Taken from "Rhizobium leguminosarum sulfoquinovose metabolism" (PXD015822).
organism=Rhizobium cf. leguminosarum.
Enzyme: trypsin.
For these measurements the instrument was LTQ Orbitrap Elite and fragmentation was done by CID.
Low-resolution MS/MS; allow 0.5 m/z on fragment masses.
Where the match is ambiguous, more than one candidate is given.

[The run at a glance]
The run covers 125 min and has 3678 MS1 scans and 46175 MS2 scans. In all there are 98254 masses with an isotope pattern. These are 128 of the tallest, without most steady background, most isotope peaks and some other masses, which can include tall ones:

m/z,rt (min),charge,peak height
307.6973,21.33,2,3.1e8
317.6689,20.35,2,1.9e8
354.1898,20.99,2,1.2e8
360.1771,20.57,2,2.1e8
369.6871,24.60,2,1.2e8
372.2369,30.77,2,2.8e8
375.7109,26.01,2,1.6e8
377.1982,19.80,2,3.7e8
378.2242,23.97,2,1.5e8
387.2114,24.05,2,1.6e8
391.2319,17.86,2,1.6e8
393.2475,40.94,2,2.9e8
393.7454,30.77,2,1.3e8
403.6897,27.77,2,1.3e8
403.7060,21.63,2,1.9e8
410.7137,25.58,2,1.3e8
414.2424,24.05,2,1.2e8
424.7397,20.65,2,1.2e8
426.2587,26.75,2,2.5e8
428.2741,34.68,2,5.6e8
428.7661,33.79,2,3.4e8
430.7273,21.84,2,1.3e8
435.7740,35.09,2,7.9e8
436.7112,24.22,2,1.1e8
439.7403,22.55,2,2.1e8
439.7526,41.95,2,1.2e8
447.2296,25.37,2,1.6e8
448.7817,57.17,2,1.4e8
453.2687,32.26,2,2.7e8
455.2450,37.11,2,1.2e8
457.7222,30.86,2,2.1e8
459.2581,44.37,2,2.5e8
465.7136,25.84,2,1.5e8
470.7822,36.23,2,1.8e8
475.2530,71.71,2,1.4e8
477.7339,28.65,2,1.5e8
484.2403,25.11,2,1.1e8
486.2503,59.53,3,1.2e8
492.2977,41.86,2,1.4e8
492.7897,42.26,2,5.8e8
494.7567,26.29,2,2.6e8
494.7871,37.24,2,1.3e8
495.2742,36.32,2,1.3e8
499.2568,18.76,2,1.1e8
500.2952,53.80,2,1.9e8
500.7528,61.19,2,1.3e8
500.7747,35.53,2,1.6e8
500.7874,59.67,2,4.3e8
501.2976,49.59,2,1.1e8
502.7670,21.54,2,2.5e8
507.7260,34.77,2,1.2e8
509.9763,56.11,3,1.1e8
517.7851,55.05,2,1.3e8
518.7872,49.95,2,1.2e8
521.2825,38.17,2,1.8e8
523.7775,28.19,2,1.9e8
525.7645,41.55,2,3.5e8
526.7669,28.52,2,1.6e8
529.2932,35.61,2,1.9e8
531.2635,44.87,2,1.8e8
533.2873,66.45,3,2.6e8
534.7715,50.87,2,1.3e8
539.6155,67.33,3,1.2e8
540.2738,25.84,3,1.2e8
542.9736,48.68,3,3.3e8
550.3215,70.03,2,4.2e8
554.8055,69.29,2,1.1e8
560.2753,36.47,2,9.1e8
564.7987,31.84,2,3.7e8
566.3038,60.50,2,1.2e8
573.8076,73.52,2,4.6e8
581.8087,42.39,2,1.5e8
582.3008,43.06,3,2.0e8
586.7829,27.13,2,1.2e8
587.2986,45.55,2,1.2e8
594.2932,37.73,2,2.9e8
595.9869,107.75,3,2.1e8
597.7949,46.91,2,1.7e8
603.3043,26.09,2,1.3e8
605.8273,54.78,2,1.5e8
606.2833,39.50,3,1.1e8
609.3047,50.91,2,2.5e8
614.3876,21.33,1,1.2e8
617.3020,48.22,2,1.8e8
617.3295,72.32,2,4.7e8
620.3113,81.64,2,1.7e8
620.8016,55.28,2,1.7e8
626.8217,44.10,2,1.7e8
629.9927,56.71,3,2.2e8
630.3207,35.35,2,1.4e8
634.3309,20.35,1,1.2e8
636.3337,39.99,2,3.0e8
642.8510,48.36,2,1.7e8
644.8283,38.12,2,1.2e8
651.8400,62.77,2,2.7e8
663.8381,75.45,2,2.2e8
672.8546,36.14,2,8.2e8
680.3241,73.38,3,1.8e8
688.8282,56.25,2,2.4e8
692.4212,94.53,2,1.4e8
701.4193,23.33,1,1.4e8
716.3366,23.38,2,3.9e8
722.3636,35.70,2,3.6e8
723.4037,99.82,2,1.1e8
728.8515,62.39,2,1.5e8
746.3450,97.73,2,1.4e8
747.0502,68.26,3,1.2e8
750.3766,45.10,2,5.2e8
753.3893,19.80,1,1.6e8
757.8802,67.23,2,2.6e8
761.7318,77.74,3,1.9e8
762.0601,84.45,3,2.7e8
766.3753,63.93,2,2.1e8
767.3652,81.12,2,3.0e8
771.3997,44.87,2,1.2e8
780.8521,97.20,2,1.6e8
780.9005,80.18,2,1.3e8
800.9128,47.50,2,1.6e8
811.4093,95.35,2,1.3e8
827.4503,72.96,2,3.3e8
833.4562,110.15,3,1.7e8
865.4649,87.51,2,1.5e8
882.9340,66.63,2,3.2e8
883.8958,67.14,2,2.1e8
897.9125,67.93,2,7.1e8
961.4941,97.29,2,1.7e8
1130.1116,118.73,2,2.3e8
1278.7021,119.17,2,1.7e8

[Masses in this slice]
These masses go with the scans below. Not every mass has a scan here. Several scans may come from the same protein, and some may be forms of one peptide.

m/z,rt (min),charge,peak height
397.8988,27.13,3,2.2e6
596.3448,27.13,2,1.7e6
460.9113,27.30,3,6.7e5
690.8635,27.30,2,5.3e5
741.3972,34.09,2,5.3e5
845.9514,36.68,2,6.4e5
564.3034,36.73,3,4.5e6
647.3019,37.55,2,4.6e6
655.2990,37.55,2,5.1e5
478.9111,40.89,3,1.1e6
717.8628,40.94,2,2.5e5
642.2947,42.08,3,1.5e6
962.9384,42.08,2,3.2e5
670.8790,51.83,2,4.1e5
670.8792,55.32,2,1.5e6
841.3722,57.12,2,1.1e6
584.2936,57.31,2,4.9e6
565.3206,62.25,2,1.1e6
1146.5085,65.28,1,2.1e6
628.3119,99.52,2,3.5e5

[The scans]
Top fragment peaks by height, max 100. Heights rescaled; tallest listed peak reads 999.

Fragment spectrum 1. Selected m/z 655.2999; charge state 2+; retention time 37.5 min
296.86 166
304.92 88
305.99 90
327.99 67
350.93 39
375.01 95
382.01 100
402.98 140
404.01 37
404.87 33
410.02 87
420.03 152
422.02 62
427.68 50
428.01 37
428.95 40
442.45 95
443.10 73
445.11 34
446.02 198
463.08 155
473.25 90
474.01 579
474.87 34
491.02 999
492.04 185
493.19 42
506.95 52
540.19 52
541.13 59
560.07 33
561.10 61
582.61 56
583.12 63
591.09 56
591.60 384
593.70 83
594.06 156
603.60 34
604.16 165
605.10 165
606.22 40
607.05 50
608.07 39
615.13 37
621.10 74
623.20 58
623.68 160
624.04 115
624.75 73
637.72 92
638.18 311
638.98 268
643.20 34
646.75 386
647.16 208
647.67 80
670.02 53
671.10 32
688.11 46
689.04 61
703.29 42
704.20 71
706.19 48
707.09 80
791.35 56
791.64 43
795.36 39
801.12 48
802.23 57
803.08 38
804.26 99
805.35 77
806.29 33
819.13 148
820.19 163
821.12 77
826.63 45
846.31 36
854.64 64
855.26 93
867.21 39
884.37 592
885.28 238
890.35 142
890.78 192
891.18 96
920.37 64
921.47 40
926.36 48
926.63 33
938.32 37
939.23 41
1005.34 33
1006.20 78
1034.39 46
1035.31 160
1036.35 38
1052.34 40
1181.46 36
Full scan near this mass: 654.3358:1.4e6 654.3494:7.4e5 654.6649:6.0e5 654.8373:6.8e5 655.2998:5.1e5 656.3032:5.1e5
Hits: {"GAM(+15.99)DDTVIGEGTK": "confident, 98%"}
Protein: UDP-3-O-acylglucosamine N-acyltransferase (lpxD, A0A7Y2R4C1, Rhizobium laguerreae)
Labelled peaks:
304.92,y3
474.01,y5-NH3
474.87,y5-NH3 isotope
491.02,y5
492.04,y5 isotope
591.60,y11++
604.16,y6
607.05,b6
688.11,b7-H2O
703.29,y7
706.19,b7
801.12,b8-H2O
804.26,y8
819.13,b8
1005.34,b10
1181.46,y11

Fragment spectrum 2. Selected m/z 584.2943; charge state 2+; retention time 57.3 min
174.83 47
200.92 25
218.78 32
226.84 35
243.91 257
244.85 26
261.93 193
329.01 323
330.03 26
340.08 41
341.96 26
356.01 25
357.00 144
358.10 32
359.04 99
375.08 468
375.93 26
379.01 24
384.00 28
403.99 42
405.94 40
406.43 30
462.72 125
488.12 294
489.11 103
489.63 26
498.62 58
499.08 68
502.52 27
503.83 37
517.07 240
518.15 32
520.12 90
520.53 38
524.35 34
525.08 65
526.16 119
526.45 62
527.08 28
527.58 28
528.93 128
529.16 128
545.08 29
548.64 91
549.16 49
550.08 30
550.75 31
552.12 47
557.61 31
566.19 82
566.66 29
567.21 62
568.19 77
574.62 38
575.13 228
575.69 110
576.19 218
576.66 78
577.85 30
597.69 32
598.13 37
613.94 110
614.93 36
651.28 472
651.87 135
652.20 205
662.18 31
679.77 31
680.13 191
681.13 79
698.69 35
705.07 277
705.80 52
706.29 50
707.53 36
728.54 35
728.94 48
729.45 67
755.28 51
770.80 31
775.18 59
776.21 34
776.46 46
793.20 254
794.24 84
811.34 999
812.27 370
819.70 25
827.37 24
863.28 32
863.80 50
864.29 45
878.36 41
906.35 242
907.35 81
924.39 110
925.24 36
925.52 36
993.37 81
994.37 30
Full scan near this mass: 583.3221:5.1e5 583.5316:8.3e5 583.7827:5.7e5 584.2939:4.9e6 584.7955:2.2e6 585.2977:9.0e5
Hits: {"AGDLC(+57.02)YILSR": "possible, 50%", "AGDIC(+57.02)YILSR": "possible, 50%"}
I/L variants: identical fragment masses.
Protein: UDP-3-O-acylglucosamine N-acyltransferase (lpxD, A0A7Y2R4C1, Rhizobium laguerreae)
Labelled peaks for the first candidate:
243.91,b3
261.93,y2
329.01,a4
357.00,b4
375.08,y3
375.93,y3 isotope
462.72,y7++
488.12,y4
489.11,y4 isotope
499.08,b5-H2O
517.07,b5
518.15,b5 isotope
520.12,y8++
548.64,y9++
575.13,p-H2O++
651.28,y5
662.18,b6-H2O
680.13,b6
681.13,b6 isotope
775.18,b7-H2O
776.21,b7-H2O isotope
793.20,b7
811.34,y6
812.27,y6 isotope
906.35,b8
924.39,y7
925.24,y7 isotope
993.37,b9
994.37,b9 isotope

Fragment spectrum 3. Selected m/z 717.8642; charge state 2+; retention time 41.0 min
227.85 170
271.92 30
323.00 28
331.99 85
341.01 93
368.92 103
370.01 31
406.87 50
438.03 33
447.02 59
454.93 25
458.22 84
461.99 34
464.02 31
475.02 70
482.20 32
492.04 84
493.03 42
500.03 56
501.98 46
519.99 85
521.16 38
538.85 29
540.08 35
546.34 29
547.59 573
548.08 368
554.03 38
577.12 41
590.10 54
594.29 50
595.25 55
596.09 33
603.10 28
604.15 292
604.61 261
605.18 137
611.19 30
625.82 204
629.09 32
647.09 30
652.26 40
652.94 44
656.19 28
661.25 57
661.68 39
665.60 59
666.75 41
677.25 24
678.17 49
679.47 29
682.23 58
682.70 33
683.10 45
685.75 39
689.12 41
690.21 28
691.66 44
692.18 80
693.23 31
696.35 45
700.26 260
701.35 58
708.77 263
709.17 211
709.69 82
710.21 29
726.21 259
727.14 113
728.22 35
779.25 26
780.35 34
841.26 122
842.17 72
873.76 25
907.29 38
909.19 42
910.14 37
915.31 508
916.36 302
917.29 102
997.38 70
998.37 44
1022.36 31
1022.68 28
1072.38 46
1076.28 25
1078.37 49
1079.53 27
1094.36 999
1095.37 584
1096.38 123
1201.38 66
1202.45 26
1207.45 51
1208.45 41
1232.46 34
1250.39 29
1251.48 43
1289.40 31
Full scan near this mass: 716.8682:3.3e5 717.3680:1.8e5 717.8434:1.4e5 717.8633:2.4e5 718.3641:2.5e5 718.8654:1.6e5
Hits: {"LNLPGVDPEHESK": "confident, 99%"}
Protein: Glycerol-3-phosphatase (A4A59_04120, A0A154I9W4, Rhizobium leguminosarum)
Labelled peaks:
227.85,b2
323.00,b3-H2O
341.01,b3
438.03,b4
500.03,y4
547.59,y10++
577.12,b6-NH3
594.29,b6
604.15,y11++
611.19,y5-H2O
629.09,y5
692.18,b7-NH3
693.23,b7-NH3 isotope
708.77,p-H2O++
726.21,y6
727.14,y6 isotope
841.26,y7
842.17,y7 isotope
997.38,y9
998.37,y9 isotope
1072.38,b10
1076.28,y10-H2O
1094.36,y10
1095.37,y10 isotope
1201.38,b11
1202.45,b11 isotope
1207.45,y11
1208.45,y11 isotope

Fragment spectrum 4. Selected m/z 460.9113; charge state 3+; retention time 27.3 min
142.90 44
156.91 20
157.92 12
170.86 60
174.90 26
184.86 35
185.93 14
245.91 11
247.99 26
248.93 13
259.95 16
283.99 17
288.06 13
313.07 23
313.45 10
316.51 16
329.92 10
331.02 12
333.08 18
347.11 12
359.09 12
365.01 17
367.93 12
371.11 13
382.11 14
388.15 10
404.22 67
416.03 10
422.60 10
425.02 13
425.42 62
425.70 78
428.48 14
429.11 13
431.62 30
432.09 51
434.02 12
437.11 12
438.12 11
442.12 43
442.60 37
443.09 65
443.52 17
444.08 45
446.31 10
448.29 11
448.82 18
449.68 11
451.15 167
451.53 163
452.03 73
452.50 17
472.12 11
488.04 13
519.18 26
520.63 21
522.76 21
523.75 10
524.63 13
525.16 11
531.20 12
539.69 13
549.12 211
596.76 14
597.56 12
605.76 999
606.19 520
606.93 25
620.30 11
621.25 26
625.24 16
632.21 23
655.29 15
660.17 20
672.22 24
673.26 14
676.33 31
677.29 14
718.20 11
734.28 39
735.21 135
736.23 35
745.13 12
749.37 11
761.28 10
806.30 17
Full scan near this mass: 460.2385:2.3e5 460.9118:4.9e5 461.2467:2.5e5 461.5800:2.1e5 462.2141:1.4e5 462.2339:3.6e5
Hits: {"AVIGAHAEIGEGTR": "confident, 99%"}
Protein: UDP-3-O-acylglucosamine N-acyltransferase (lpxD, A0A7Y2R4C1, Rhizobium laguerreae)
Labelled peaks:
170.86,b2
174.90,y1
451.15,b10-H2O++
519.18,y5
520.63,y10++
549.12,b6 or y11++
605.76,y12++
632.21,y6

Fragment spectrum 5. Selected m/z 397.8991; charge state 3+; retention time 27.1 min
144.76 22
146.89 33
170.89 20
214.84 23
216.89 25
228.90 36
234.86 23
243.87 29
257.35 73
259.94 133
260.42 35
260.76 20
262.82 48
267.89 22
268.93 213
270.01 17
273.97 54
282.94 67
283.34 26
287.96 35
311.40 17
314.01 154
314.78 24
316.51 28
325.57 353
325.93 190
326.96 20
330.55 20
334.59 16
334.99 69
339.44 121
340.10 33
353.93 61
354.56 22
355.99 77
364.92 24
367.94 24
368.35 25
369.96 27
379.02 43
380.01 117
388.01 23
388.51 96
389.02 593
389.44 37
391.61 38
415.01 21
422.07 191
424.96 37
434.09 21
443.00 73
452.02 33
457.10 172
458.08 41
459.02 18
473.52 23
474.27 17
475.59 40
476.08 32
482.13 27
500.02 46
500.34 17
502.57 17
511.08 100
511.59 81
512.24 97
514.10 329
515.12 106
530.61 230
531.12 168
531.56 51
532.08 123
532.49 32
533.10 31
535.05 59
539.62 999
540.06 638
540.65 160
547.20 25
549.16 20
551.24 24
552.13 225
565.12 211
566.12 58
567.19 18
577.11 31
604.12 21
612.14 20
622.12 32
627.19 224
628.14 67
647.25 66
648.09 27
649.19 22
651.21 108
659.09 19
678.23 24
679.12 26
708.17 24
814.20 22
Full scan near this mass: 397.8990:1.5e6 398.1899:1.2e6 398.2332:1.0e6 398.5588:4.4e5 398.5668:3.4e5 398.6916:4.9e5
Hits: {"IGAHSVIGPNVK": "confident, 99%"}
Protein: UDP-3-O-acylglucosamine N-acyltransferase (lpxD, A0A7Y2R4C1, Rhizobium laguerreae)
Labelled peaks:
146.89,y1
170.89,b2
314.01,y6++
339.44,b7++
379.02,b4
457.10,y4
458.08,y4 isotope
511.08,y10++
514.10,y5
515.12,y5 isotope
530.61,y11-H2O++
539.62,y11++
565.12,b6
566.12,b6 isotope
627.19,y6
628.14,y6 isotope
678.23,b7

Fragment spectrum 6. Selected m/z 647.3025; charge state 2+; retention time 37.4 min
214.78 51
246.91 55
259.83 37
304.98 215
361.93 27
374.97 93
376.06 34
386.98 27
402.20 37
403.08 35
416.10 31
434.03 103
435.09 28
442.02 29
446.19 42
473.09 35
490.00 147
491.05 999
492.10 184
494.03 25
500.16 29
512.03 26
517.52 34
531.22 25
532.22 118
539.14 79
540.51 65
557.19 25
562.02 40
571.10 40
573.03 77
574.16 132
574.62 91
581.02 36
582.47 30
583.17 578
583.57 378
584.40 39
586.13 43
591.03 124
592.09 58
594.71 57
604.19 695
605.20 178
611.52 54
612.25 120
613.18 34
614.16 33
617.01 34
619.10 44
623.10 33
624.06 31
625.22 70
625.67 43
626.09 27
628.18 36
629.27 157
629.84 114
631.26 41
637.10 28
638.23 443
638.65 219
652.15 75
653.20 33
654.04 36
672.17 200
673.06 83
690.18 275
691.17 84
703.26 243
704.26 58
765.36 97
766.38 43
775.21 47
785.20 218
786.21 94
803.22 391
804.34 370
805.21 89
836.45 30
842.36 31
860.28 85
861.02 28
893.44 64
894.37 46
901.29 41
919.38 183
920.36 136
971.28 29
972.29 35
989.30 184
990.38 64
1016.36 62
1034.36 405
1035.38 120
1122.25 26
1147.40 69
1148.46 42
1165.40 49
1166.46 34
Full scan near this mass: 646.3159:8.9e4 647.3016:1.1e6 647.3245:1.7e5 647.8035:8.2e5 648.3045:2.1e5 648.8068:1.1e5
Relative to scan 1, this peptide measures about 15.99 Da lighter. Recurring here: scan 1's y3, y5, y6, y7 and y8. Moved by the same mass: scan 1's b6 to 591.03, b7 to 690.18, b8 to 803.22, b10 to 989.30, y11 to 1165.40.
Hits: {"GAMDDTVIGEGTK": "confident, 99%"}
Protein: UDP-3-O-acylglucosamine N-acyltransferase (lpxD, A0A7Y2R4C1, Rhizobium laguerreae)
Labelled peaks:
304.98,y3
374.97,b4
376.06,b4 isotope
416.10,y4-H2O
434.03,y4
435.09,y4 isotope
490.00,b5
491.05,y5
492.10,y5 isotope
573.03,b6-H2O
583.17,y11++
586.13,y6-H2O
591.03,b6
592.09,b6 isotope
604.19,y6
605.20,y6 isotope
638.23,p-H2O++
672.17,b7-H2O
673.06,b7-H2O isotope
690.18,b7
691.17,b7 isotope
703.26,y7
704.26,y7 isotope
775.21,a8
785.20,b8-H2O
786.21,b8-H2O isotope
803.22,b8
804.34,y8
805.21,y8 isotope
860.28,b9
901.29,y9-H2O
919.38,y9
920.36,y9 isotope
971.28,b10-H2O
989.30,b10
990.38,b10 isotope
1016.36,y10-H2O
1034.36,y10
1035.38,y10 isotope
1165.40,y11
1166.46,y11 isotope

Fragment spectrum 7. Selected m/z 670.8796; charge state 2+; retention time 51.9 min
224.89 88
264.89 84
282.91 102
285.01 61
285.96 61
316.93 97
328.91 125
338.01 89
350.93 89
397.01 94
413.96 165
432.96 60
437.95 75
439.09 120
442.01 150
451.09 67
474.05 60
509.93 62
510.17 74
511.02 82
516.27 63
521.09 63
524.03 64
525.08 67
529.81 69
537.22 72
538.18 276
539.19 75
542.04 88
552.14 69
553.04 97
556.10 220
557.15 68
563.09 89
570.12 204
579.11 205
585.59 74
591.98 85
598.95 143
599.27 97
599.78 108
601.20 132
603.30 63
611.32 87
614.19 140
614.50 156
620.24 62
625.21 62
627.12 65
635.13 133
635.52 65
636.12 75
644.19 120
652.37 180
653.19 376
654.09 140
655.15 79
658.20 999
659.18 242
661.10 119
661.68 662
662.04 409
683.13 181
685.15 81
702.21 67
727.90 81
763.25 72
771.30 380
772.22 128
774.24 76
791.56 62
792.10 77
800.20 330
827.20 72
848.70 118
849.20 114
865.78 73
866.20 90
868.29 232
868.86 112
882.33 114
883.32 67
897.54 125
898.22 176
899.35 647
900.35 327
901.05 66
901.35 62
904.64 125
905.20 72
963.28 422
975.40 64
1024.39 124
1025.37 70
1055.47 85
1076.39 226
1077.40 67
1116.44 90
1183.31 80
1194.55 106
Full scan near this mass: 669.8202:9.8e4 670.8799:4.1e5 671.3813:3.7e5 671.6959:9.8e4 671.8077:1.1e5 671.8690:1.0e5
Hits: {"IGN(+0.98)GVQIGGQVGIK": "probable, 95%"}
Protein: UDP-3-O-acylglucosamine N-acyltransferase (lpxD, A0A7Y2R4C1, Rhizobium laguerreae)
Labelled peaks:
285.96,b3
316.93,y3
442.01,b5
542.04,a6
552.14,b6-H2O
553.04,b6-NH3
570.12,b6
601.20,y6
614.19,y13++
658.20,y7
659.18,y7 isotope
661.68,p-H2O++
683.13,b7
771.30,y8
772.22,y8 isotope
882.33,y9-NH3
883.32,y9-NH3 isotope
899.35,y9
900.35,y9 isotope
1024.39,b11
1025.37,b11 isotope
1055.47,y11
1194.55,b13

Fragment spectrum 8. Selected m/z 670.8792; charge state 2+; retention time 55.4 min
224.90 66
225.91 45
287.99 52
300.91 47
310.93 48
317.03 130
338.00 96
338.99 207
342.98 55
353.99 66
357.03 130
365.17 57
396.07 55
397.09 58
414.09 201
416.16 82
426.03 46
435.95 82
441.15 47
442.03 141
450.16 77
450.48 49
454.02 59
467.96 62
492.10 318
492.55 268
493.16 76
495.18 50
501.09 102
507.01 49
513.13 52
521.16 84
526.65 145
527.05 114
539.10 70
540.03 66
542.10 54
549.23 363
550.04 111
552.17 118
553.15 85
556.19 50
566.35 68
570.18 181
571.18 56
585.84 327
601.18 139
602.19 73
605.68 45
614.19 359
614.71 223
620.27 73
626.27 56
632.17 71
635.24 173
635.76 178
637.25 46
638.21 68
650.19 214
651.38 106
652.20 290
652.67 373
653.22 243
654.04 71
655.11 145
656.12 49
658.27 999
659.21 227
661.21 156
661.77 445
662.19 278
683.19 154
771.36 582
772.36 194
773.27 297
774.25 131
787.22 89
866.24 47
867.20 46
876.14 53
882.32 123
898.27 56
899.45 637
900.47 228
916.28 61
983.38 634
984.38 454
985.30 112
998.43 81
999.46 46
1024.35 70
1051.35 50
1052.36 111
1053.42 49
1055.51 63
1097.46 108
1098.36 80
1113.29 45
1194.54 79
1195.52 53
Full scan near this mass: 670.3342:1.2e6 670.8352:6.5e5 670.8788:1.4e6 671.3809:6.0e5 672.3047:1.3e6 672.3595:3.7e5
Same precursor as scan 7, but 4 min later. Shared peaks include that scan's b13, y3, y6, y7, y8, y9, y11 and y13++.
Hits: {"IGN(+0.98)GVQIGGQVGIK": "confident, 98%"}
Protein: UDP-3-O-acylglucosamine N-acyltransferase (lpxD, A0A7Y2R4C1, Rhizobium laguerreae)
Labelled peaks:
317.03,y3
342.98,b4
414.09,a5
416.16,y4
442.03,b5
552.17,b6-H2O
570.18,b6
571.18,b6 isotope
585.84,y12++
601.18,y6
602.19,y6 isotope
614.19,y13++
658.27,y7
659.21,y7 isotope
661.77,p-H2O++
683.19,b7
771.36,y8
772.36,y8 isotope
882.32,y9-NH3
899.45,y9
900.47,y9 isotope
998.43,y10
999.46,y10 isotope
1024.35,b11
1055.51,y11
1194.54,b13
1195.52,b13 isotope

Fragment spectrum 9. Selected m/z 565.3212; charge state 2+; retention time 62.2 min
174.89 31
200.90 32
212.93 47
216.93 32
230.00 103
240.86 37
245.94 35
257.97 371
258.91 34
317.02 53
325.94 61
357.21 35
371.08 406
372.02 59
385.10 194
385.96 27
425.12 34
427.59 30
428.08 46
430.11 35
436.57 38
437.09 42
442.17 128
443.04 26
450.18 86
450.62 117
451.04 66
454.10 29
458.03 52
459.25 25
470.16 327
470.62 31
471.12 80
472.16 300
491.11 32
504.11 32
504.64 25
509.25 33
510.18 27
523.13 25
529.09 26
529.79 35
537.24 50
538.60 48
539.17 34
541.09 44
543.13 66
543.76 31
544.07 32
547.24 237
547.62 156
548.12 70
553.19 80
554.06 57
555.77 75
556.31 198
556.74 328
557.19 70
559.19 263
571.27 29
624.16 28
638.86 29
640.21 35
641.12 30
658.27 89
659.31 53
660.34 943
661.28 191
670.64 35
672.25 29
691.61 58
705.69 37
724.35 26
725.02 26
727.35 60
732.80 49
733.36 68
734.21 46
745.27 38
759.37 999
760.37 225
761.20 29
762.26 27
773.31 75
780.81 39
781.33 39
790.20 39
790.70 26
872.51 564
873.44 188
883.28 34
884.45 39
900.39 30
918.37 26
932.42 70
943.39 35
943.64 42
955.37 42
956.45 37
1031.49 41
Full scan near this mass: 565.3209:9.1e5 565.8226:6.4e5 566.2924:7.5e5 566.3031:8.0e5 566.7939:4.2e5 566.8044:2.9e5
Hits: {"WAIVTSSPLR": "confident, 99%"}
Protein: Glycerol-3-phosphatase (A4A59_04120, A0A154I9W4, Rhizobium leguminosarum)
Labelled peaks:
230.00,a2
257.97,b2
371.08,b3
372.02,b3 isotope
385.10,y3
385.96,y3 isotope
442.17,a4
470.16,b4
472.16,y4
553.19,b5-H2O
556.31,p-H2O++
559.19,y5
571.27,b5
640.21,b6-H2O
658.27,b6
660.34,y6
661.28,y6 isotope
727.35,b7-H2O
745.27,b7
759.37,y7
760.37,y7 isotope
872.51,y8
873.44,y8 isotope
943.39,y9
955.37,b9

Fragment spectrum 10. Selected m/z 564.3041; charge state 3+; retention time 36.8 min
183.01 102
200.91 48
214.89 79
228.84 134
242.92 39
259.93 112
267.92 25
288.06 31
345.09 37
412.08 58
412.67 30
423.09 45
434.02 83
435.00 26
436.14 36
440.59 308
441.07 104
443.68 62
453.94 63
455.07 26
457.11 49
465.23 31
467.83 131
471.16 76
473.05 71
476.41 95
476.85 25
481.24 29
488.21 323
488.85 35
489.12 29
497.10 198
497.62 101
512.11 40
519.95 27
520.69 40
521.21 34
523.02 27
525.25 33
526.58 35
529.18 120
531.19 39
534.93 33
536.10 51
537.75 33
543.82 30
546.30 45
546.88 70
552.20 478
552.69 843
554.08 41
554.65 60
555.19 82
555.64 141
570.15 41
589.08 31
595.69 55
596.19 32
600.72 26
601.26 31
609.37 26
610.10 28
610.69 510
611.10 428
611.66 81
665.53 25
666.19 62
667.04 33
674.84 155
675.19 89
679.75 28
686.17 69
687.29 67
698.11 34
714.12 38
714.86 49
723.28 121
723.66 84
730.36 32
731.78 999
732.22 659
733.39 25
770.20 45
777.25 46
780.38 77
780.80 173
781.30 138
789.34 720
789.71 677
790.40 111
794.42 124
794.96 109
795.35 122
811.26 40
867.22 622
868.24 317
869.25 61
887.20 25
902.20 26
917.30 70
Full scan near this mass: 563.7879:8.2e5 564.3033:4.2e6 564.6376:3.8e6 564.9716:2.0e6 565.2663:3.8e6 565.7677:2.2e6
Hits: {"IDNQVQIGHNVQIGR": "confident, 99%"}
Protein: UDP-3-O-acylglucosamine N-acyltransferase (lpxD, A0A7Y2R4C1, Rhizobium laguerreae)
Labelled peaks:
440.59,y8++
471.16,b4
497.10,y9++
610.69,y11++
674.84,y12++
731.78,y13++
789.34,y14++

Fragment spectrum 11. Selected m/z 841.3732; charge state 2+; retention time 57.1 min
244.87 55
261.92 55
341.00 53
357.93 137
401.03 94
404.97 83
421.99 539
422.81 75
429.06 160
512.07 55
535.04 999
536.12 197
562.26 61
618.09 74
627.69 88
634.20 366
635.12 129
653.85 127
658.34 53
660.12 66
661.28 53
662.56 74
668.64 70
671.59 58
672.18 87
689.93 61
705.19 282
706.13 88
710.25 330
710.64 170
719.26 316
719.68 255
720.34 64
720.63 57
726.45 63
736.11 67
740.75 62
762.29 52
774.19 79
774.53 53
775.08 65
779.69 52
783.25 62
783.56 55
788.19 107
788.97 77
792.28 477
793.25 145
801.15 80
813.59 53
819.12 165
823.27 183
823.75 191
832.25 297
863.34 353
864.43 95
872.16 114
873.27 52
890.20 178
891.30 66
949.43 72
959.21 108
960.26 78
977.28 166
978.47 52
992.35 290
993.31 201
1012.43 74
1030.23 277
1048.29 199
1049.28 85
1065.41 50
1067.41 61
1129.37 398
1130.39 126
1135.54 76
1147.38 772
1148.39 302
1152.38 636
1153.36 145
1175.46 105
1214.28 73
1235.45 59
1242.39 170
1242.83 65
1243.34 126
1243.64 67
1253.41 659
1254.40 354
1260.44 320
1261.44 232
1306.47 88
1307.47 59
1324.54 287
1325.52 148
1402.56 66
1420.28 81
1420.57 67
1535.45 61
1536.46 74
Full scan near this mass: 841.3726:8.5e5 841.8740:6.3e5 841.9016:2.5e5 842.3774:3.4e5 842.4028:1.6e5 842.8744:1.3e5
Hits: {"DELATC(+57.02)EASAVIC(+57.02)DK": "confident, 99%"}
Protein: UDP-3-O-acylglucosamine N-acyltransferase (lpxD, A0A7Y2R4C1, Rhizobium laguerreae)
Labelled peaks:
244.87,b2
261.92,y2
341.00,b3-NH3
357.93,b3
401.03,a4
404.97,y3-NH3
421.99,y3
422.81,y3 isotope
429.06,b4
512.07,b5-H2O
535.04,y4
536.12,y4 isotope
627.69,y11++
634.20,y5
635.12,y5 isotope
653.85,y12-H2O++
672.18,b6-H2O
705.19,y6
706.13,y6 isotope
710.25,y13-H2O++
719.26,y13++
774.19,y7-H2O
792.28,y7
793.25,y7 isotope
801.15,b7-H2O
819.12,b7
832.25,p-H2O++
863.34,y8
864.43,y8 isotope
872.16,b8-H2O
873.27,b8-H2O isotope
890.20,b8
891.30,b8 isotope
959.21,b9-H2O
977.28,b9
978.47,b9 isotope
992.35,y9
993.31,y9 isotope
1030.23,b10-H2O
1048.29,b10
1049.28,b10 isotope
1129.37,b11-H2O
1130.39,b11-H2O isotope
1147.38,b11
1148.39,b11 isotope
1152.38,y10
1153.36,y10 isotope
1235.45,y11-H2O
1242.39,b12-H2O
1253.41,y11
1254.40,y11 isotope
1260.44,b12
1261.44,b12 isotope
1306.47,y12-H2O
1324.54,y12
1325.52,y12 isotope
1402.56,b13-H2O
1535.45,b14

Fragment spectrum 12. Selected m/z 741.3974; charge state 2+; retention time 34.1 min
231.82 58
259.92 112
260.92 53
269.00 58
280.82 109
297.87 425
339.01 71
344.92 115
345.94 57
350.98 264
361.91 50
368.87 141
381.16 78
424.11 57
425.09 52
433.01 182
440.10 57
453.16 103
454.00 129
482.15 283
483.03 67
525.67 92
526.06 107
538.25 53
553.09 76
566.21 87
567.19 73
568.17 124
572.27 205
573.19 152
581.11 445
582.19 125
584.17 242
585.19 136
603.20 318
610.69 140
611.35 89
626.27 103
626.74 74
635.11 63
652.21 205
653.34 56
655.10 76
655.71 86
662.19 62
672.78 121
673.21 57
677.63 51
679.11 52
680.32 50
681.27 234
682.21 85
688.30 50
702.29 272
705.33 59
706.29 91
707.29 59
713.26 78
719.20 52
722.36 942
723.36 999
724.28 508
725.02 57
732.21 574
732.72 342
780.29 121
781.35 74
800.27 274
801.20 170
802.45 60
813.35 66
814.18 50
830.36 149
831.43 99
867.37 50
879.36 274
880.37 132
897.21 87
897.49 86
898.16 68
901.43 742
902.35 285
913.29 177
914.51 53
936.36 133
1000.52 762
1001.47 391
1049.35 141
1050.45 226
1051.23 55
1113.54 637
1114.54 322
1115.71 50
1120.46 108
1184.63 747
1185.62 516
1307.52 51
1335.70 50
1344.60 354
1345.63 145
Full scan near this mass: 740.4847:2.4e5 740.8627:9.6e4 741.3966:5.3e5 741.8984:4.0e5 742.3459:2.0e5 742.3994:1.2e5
Hits: {"HC(+57.02)AIVAQVGIAGSAK": "confident, 99%"}
Protein: UDP-3-O-acylglucosamine N-acyltransferase (lpxD, A0A7Y2R4C1, Rhizobium laguerreae)
Labelled peaks:
297.87,b2
350.98,b3-H2O
368.87,b3
433.01,y5
482.15,b4
483.03,b4 isotope
553.09,a5
581.11,b5
582.19,b5 isotope
603.20,y7
652.21,b6
653.34,b6 isotope
672.78,y14++
702.29,y8
732.21,p-H2O++
780.29,b7
781.35,b7 isotope
813.35,y9-NH3
830.36,y9
831.43,y9 isotope
879.36,b8
880.37,b8 isotope
901.43,y10
902.35,y10 isotope
936.36,b9
1000.52,y11
1001.47,y11 isotope
1049.35,b10
1113.54,y12
1114.54,y12 isotope
1120.46,b11
1184.63,y13
1185.62,y13 isotope
1335.70,b14
1344.60,y14
1345.63,y14 isotope

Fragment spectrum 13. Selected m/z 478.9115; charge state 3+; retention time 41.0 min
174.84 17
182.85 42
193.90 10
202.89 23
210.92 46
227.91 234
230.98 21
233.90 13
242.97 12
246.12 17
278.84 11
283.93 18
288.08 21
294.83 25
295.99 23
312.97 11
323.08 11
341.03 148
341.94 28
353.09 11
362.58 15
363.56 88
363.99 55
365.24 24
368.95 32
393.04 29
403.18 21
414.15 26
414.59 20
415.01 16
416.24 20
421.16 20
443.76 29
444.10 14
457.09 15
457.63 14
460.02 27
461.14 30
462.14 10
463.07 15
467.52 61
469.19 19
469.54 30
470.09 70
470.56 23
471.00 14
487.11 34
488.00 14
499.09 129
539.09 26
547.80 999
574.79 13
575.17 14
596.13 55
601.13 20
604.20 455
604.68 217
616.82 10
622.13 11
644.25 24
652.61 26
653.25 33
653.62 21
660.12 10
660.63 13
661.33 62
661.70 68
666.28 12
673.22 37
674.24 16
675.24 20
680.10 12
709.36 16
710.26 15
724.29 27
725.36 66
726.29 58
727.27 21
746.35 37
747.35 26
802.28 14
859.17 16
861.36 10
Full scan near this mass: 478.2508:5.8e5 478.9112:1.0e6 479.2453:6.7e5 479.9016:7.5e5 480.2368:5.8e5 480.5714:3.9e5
Same neutral mass as scan 3, in a different charge state and at about the same time. The peaks in common include scan 3's b2, b3, y10++ and y11++.
Hits: {"LNLPGVDPEHESK": "confident, 99%"}
Protein: Glycerol-3-phosphatase (A4A59_04120, A0A154I9W4, Rhizobium leguminosarum)
Labelled peaks:
227.91,b2
341.03,b3
363.56,y6++
499.09,y9++
547.80,y10++
604.20,y11++
661.33,y12++

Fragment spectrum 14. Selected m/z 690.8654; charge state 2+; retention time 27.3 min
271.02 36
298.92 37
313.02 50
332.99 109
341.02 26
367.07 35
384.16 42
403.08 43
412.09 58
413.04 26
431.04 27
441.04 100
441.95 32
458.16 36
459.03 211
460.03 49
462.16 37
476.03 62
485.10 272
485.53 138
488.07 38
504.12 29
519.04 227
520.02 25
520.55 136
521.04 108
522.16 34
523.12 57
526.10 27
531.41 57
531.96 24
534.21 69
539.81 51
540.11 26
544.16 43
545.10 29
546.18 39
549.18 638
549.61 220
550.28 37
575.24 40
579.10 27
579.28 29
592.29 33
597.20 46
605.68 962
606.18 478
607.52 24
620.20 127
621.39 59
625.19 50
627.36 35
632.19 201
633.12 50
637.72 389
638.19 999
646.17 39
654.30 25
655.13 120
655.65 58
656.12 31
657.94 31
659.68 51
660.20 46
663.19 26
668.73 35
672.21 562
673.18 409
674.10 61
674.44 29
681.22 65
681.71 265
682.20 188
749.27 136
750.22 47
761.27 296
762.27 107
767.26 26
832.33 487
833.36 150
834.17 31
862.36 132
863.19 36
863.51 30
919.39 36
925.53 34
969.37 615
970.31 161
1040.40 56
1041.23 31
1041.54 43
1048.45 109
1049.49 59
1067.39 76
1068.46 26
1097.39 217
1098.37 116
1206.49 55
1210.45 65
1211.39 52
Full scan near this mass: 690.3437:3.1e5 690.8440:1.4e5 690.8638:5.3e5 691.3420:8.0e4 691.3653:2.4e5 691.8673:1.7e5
Same neutral mass as scan 4, in a different charge state and at about the same time. Recurring here: scan 4's y5, y6, y10++ and y12++.
Hits: {"AVIGAHAEIGEGTR": "confident, 99%"}
Protein: UDP-3-O-acylglucosamine N-acyltransferase (lpxD, A0A7Y2R4C1, Rhizobium laguerreae)
Labelled peaks:
313.02,a4
332.99,y3
341.02,b4
384.16,a5
412.09,b5
462.16,y4
485.10,y9++
519.04,y5
520.02,y5 isotope
520.55,y10++
549.18,b6
549.61,y11++
605.68,y12++
620.20,b7
621.39,b7 isotope
632.19,y6
633.12,y6 isotope
655.13,y13++
681.71,p-H2O++
749.27,b8
750.22,b8 isotope
761.27,y7
762.27,y7 isotope
832.33,y8
833.36,y8 isotope
862.36,b9
863.19,b9 isotope
919.39,b10
969.37,y9
970.31,y9 isotope
1040.40,y10
1041.23,y10 isotope
1048.45,b11
1049.49,b11 isotope
1097.39,y11
1098.37,y11 isotope
1206.49,b13
1210.45,y12
1211.39,y12 isotope

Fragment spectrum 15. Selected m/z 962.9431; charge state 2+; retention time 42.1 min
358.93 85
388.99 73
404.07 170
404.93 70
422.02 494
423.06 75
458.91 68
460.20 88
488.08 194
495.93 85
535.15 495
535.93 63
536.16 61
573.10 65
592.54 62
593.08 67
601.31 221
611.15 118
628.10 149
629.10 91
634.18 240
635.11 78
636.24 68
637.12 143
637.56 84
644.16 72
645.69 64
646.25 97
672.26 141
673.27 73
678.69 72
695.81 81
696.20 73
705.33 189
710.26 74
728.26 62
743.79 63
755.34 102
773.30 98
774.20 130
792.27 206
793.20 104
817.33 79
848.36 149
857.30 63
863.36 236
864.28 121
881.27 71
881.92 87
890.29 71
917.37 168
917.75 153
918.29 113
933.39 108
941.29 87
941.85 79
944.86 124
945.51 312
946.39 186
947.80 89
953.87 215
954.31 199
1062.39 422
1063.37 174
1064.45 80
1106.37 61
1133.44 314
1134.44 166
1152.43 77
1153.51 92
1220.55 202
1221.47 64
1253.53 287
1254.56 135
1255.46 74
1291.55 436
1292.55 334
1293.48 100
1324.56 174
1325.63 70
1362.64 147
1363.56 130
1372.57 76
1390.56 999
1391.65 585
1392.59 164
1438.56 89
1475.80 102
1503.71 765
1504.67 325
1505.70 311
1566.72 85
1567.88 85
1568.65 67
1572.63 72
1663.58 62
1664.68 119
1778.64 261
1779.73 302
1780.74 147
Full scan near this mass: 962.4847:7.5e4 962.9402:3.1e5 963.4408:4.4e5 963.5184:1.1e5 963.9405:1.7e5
Against scan 11, this peptide measures about 243.14 Da heavier. The peaks in common include scan 11's y4, y5, y6, y7, y8, y10, y11 and y12. Moved by the same mass: that scan's b2 to 488.08 (b4 here), b3 to 601.31 (b5 here), b4 to 672.26 (b6 here), b7 to 1062.39 (b9 here), b8 to 1133.44 (b10 here).
Hits: {"SRDELATC(+57.02)EASAVIC(+57.02)DK": "confident, 99%"}
Protein: UDP-3-O-acylglucosamine N-acyltransferase (lpxD, A0A7Y2R4C1, Rhizobium laguerreae)
Labelled peaks:
358.93,b3
404.07,y3-H2O
422.02,y3
423.06,y3 isotope
460.20,a4
488.08,b4
535.15,y4
573.10,a5
601.31,b5
634.18,y5
635.11,y5 isotope
644.16,a6
646.25,b12++
672.26,b6
673.27,b6 isotope
695.81,b13++
705.33,y6
710.26,y13-H2O++
755.34,b7-H2O
773.30,b7
792.27,y7
793.20,y7 isotope
863.36,y8
864.28,y8 isotope
933.39,b8
953.87,p-H2O++
1062.39,b9
1063.37,b9 isotope
1133.44,b10
1134.44,b10 isotope
1152.43,y10
1220.55,b11
1221.47,b11 isotope
1253.53,y11
1254.56,y11 isotope
1291.55,b12
1292.55,b12 isotope
1324.56,y12
1325.63,y12 isotope
1372.57,b13-H2O
1390.56,b13
1391.65,b13 isotope
1503.71,b14
1504.67,b14 isotope
1566.72,y14
1567.88,y14 isotope
1664.68,y15-NH3
1778.64,b16
1779.73,b16 isotope

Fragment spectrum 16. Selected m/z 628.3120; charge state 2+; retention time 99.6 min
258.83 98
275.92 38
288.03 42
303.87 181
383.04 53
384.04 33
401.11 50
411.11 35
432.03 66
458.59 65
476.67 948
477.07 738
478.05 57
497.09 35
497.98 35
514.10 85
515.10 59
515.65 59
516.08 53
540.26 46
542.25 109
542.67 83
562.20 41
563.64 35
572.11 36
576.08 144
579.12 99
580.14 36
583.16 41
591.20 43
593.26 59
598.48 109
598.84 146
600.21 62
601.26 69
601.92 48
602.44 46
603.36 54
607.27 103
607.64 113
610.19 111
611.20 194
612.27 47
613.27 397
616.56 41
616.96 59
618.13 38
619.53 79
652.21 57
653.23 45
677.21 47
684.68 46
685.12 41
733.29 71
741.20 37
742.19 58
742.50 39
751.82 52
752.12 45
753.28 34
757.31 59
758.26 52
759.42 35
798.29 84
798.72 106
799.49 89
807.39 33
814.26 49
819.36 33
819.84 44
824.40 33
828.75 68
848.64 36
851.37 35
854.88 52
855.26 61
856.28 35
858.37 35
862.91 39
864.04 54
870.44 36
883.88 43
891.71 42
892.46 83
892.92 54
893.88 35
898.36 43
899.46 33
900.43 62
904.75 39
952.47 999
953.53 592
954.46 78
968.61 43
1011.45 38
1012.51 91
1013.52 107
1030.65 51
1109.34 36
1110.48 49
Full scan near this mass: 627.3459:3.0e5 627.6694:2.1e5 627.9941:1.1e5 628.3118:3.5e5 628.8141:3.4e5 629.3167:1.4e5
Hits: {"DGMPLYFWVK": "confident, 99%"}
Protein: Lipoprotein (GR257_09645, A0A6L9TQM6, Rhizobium leguminosarum)
Labelled peaks:
275.92,a3
303.87,b3
383.04,b4-H2O
401.11,b4
432.03,y3
476.67,y7++
514.10,b5
542.25,y8++
579.12,y4
580.14,y4 isotope
677.21,b6
742.19,y5
855.26,y6
856.28,y6 isotope
952.47,y7
953.53,y7 isotope
1109.34,b9

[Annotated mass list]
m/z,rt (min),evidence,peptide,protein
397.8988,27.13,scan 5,IGAHSVIGPNVK,lpxD
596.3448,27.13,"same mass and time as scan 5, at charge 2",IGAHSVIGPNVK,lpxD
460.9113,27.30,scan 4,AVIGAHAEIGEGTR,lpxD
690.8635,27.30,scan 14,AVIGAHAEIGEGTR,lpxD
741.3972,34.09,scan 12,HC(+57.02)AIVAQVGIAGSAK,lpxD
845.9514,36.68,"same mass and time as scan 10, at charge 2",IDNQVQIGHNVQIGR,lpxD
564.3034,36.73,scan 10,IDNQVQIGHNVQIGR,lpxD
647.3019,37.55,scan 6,GAMDDTVIGEGTK,lpxD
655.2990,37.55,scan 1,GAM(+15.99)DDTVIGEGTK,lpxD
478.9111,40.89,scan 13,LNLPGVDPEHESK,Glycerol-3-phosphatase (A0A154I9W4)
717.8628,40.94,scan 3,LNLPGVDPEHESK,Glycerol-3-phosphatase (A0A154I9W4)
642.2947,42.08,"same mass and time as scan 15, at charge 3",SRDELATC(+57.02)EASAVIC(+57.02)DK,lpxD
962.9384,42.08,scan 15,SRDELATC(+57.02)EASAVIC(+57.02)DK,lpxD
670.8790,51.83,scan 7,IGN(+0.98)GVQIGGQVGIK,lpxD
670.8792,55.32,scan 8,IGN(+0.98)GVQIGGQVGIK,lpxD
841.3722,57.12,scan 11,DELATC(+57.02)EASAVIC(+57.02)DK,lpxD
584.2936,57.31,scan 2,AGDLC(+57.02)YILSR (I or L uncertain),lpxD
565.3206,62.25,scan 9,WAIVTSSPLR,Glycerol-3-phosphatase (A0A154I9W4)
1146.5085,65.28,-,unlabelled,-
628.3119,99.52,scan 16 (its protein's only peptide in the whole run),DGMPLYFWVK,Lipoprotein (A0A6L9TQM6) (rests on one peptide)

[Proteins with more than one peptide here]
- Scans 1, 2, 4, 5, 6, 7, 8, 10, 11, 12, 14 and 15: 9 peptides of UDP-3-O-acylglucosamine N-acyltransferase (lpxD, A0A7Y2R4C1, Rhizobium laguerreae). These scans cover residues 47-56, 58-74, 141-166 and 236-292 of its 354 residues.
- Scans 3, 9 and 13: 2 peptides of Glycerol-3-phosphatase (A4A59_04120, A0A154I9W4, Rhizobium leguminosarum). These scans cover residues 65-77 and 108-117 of its 225 residues.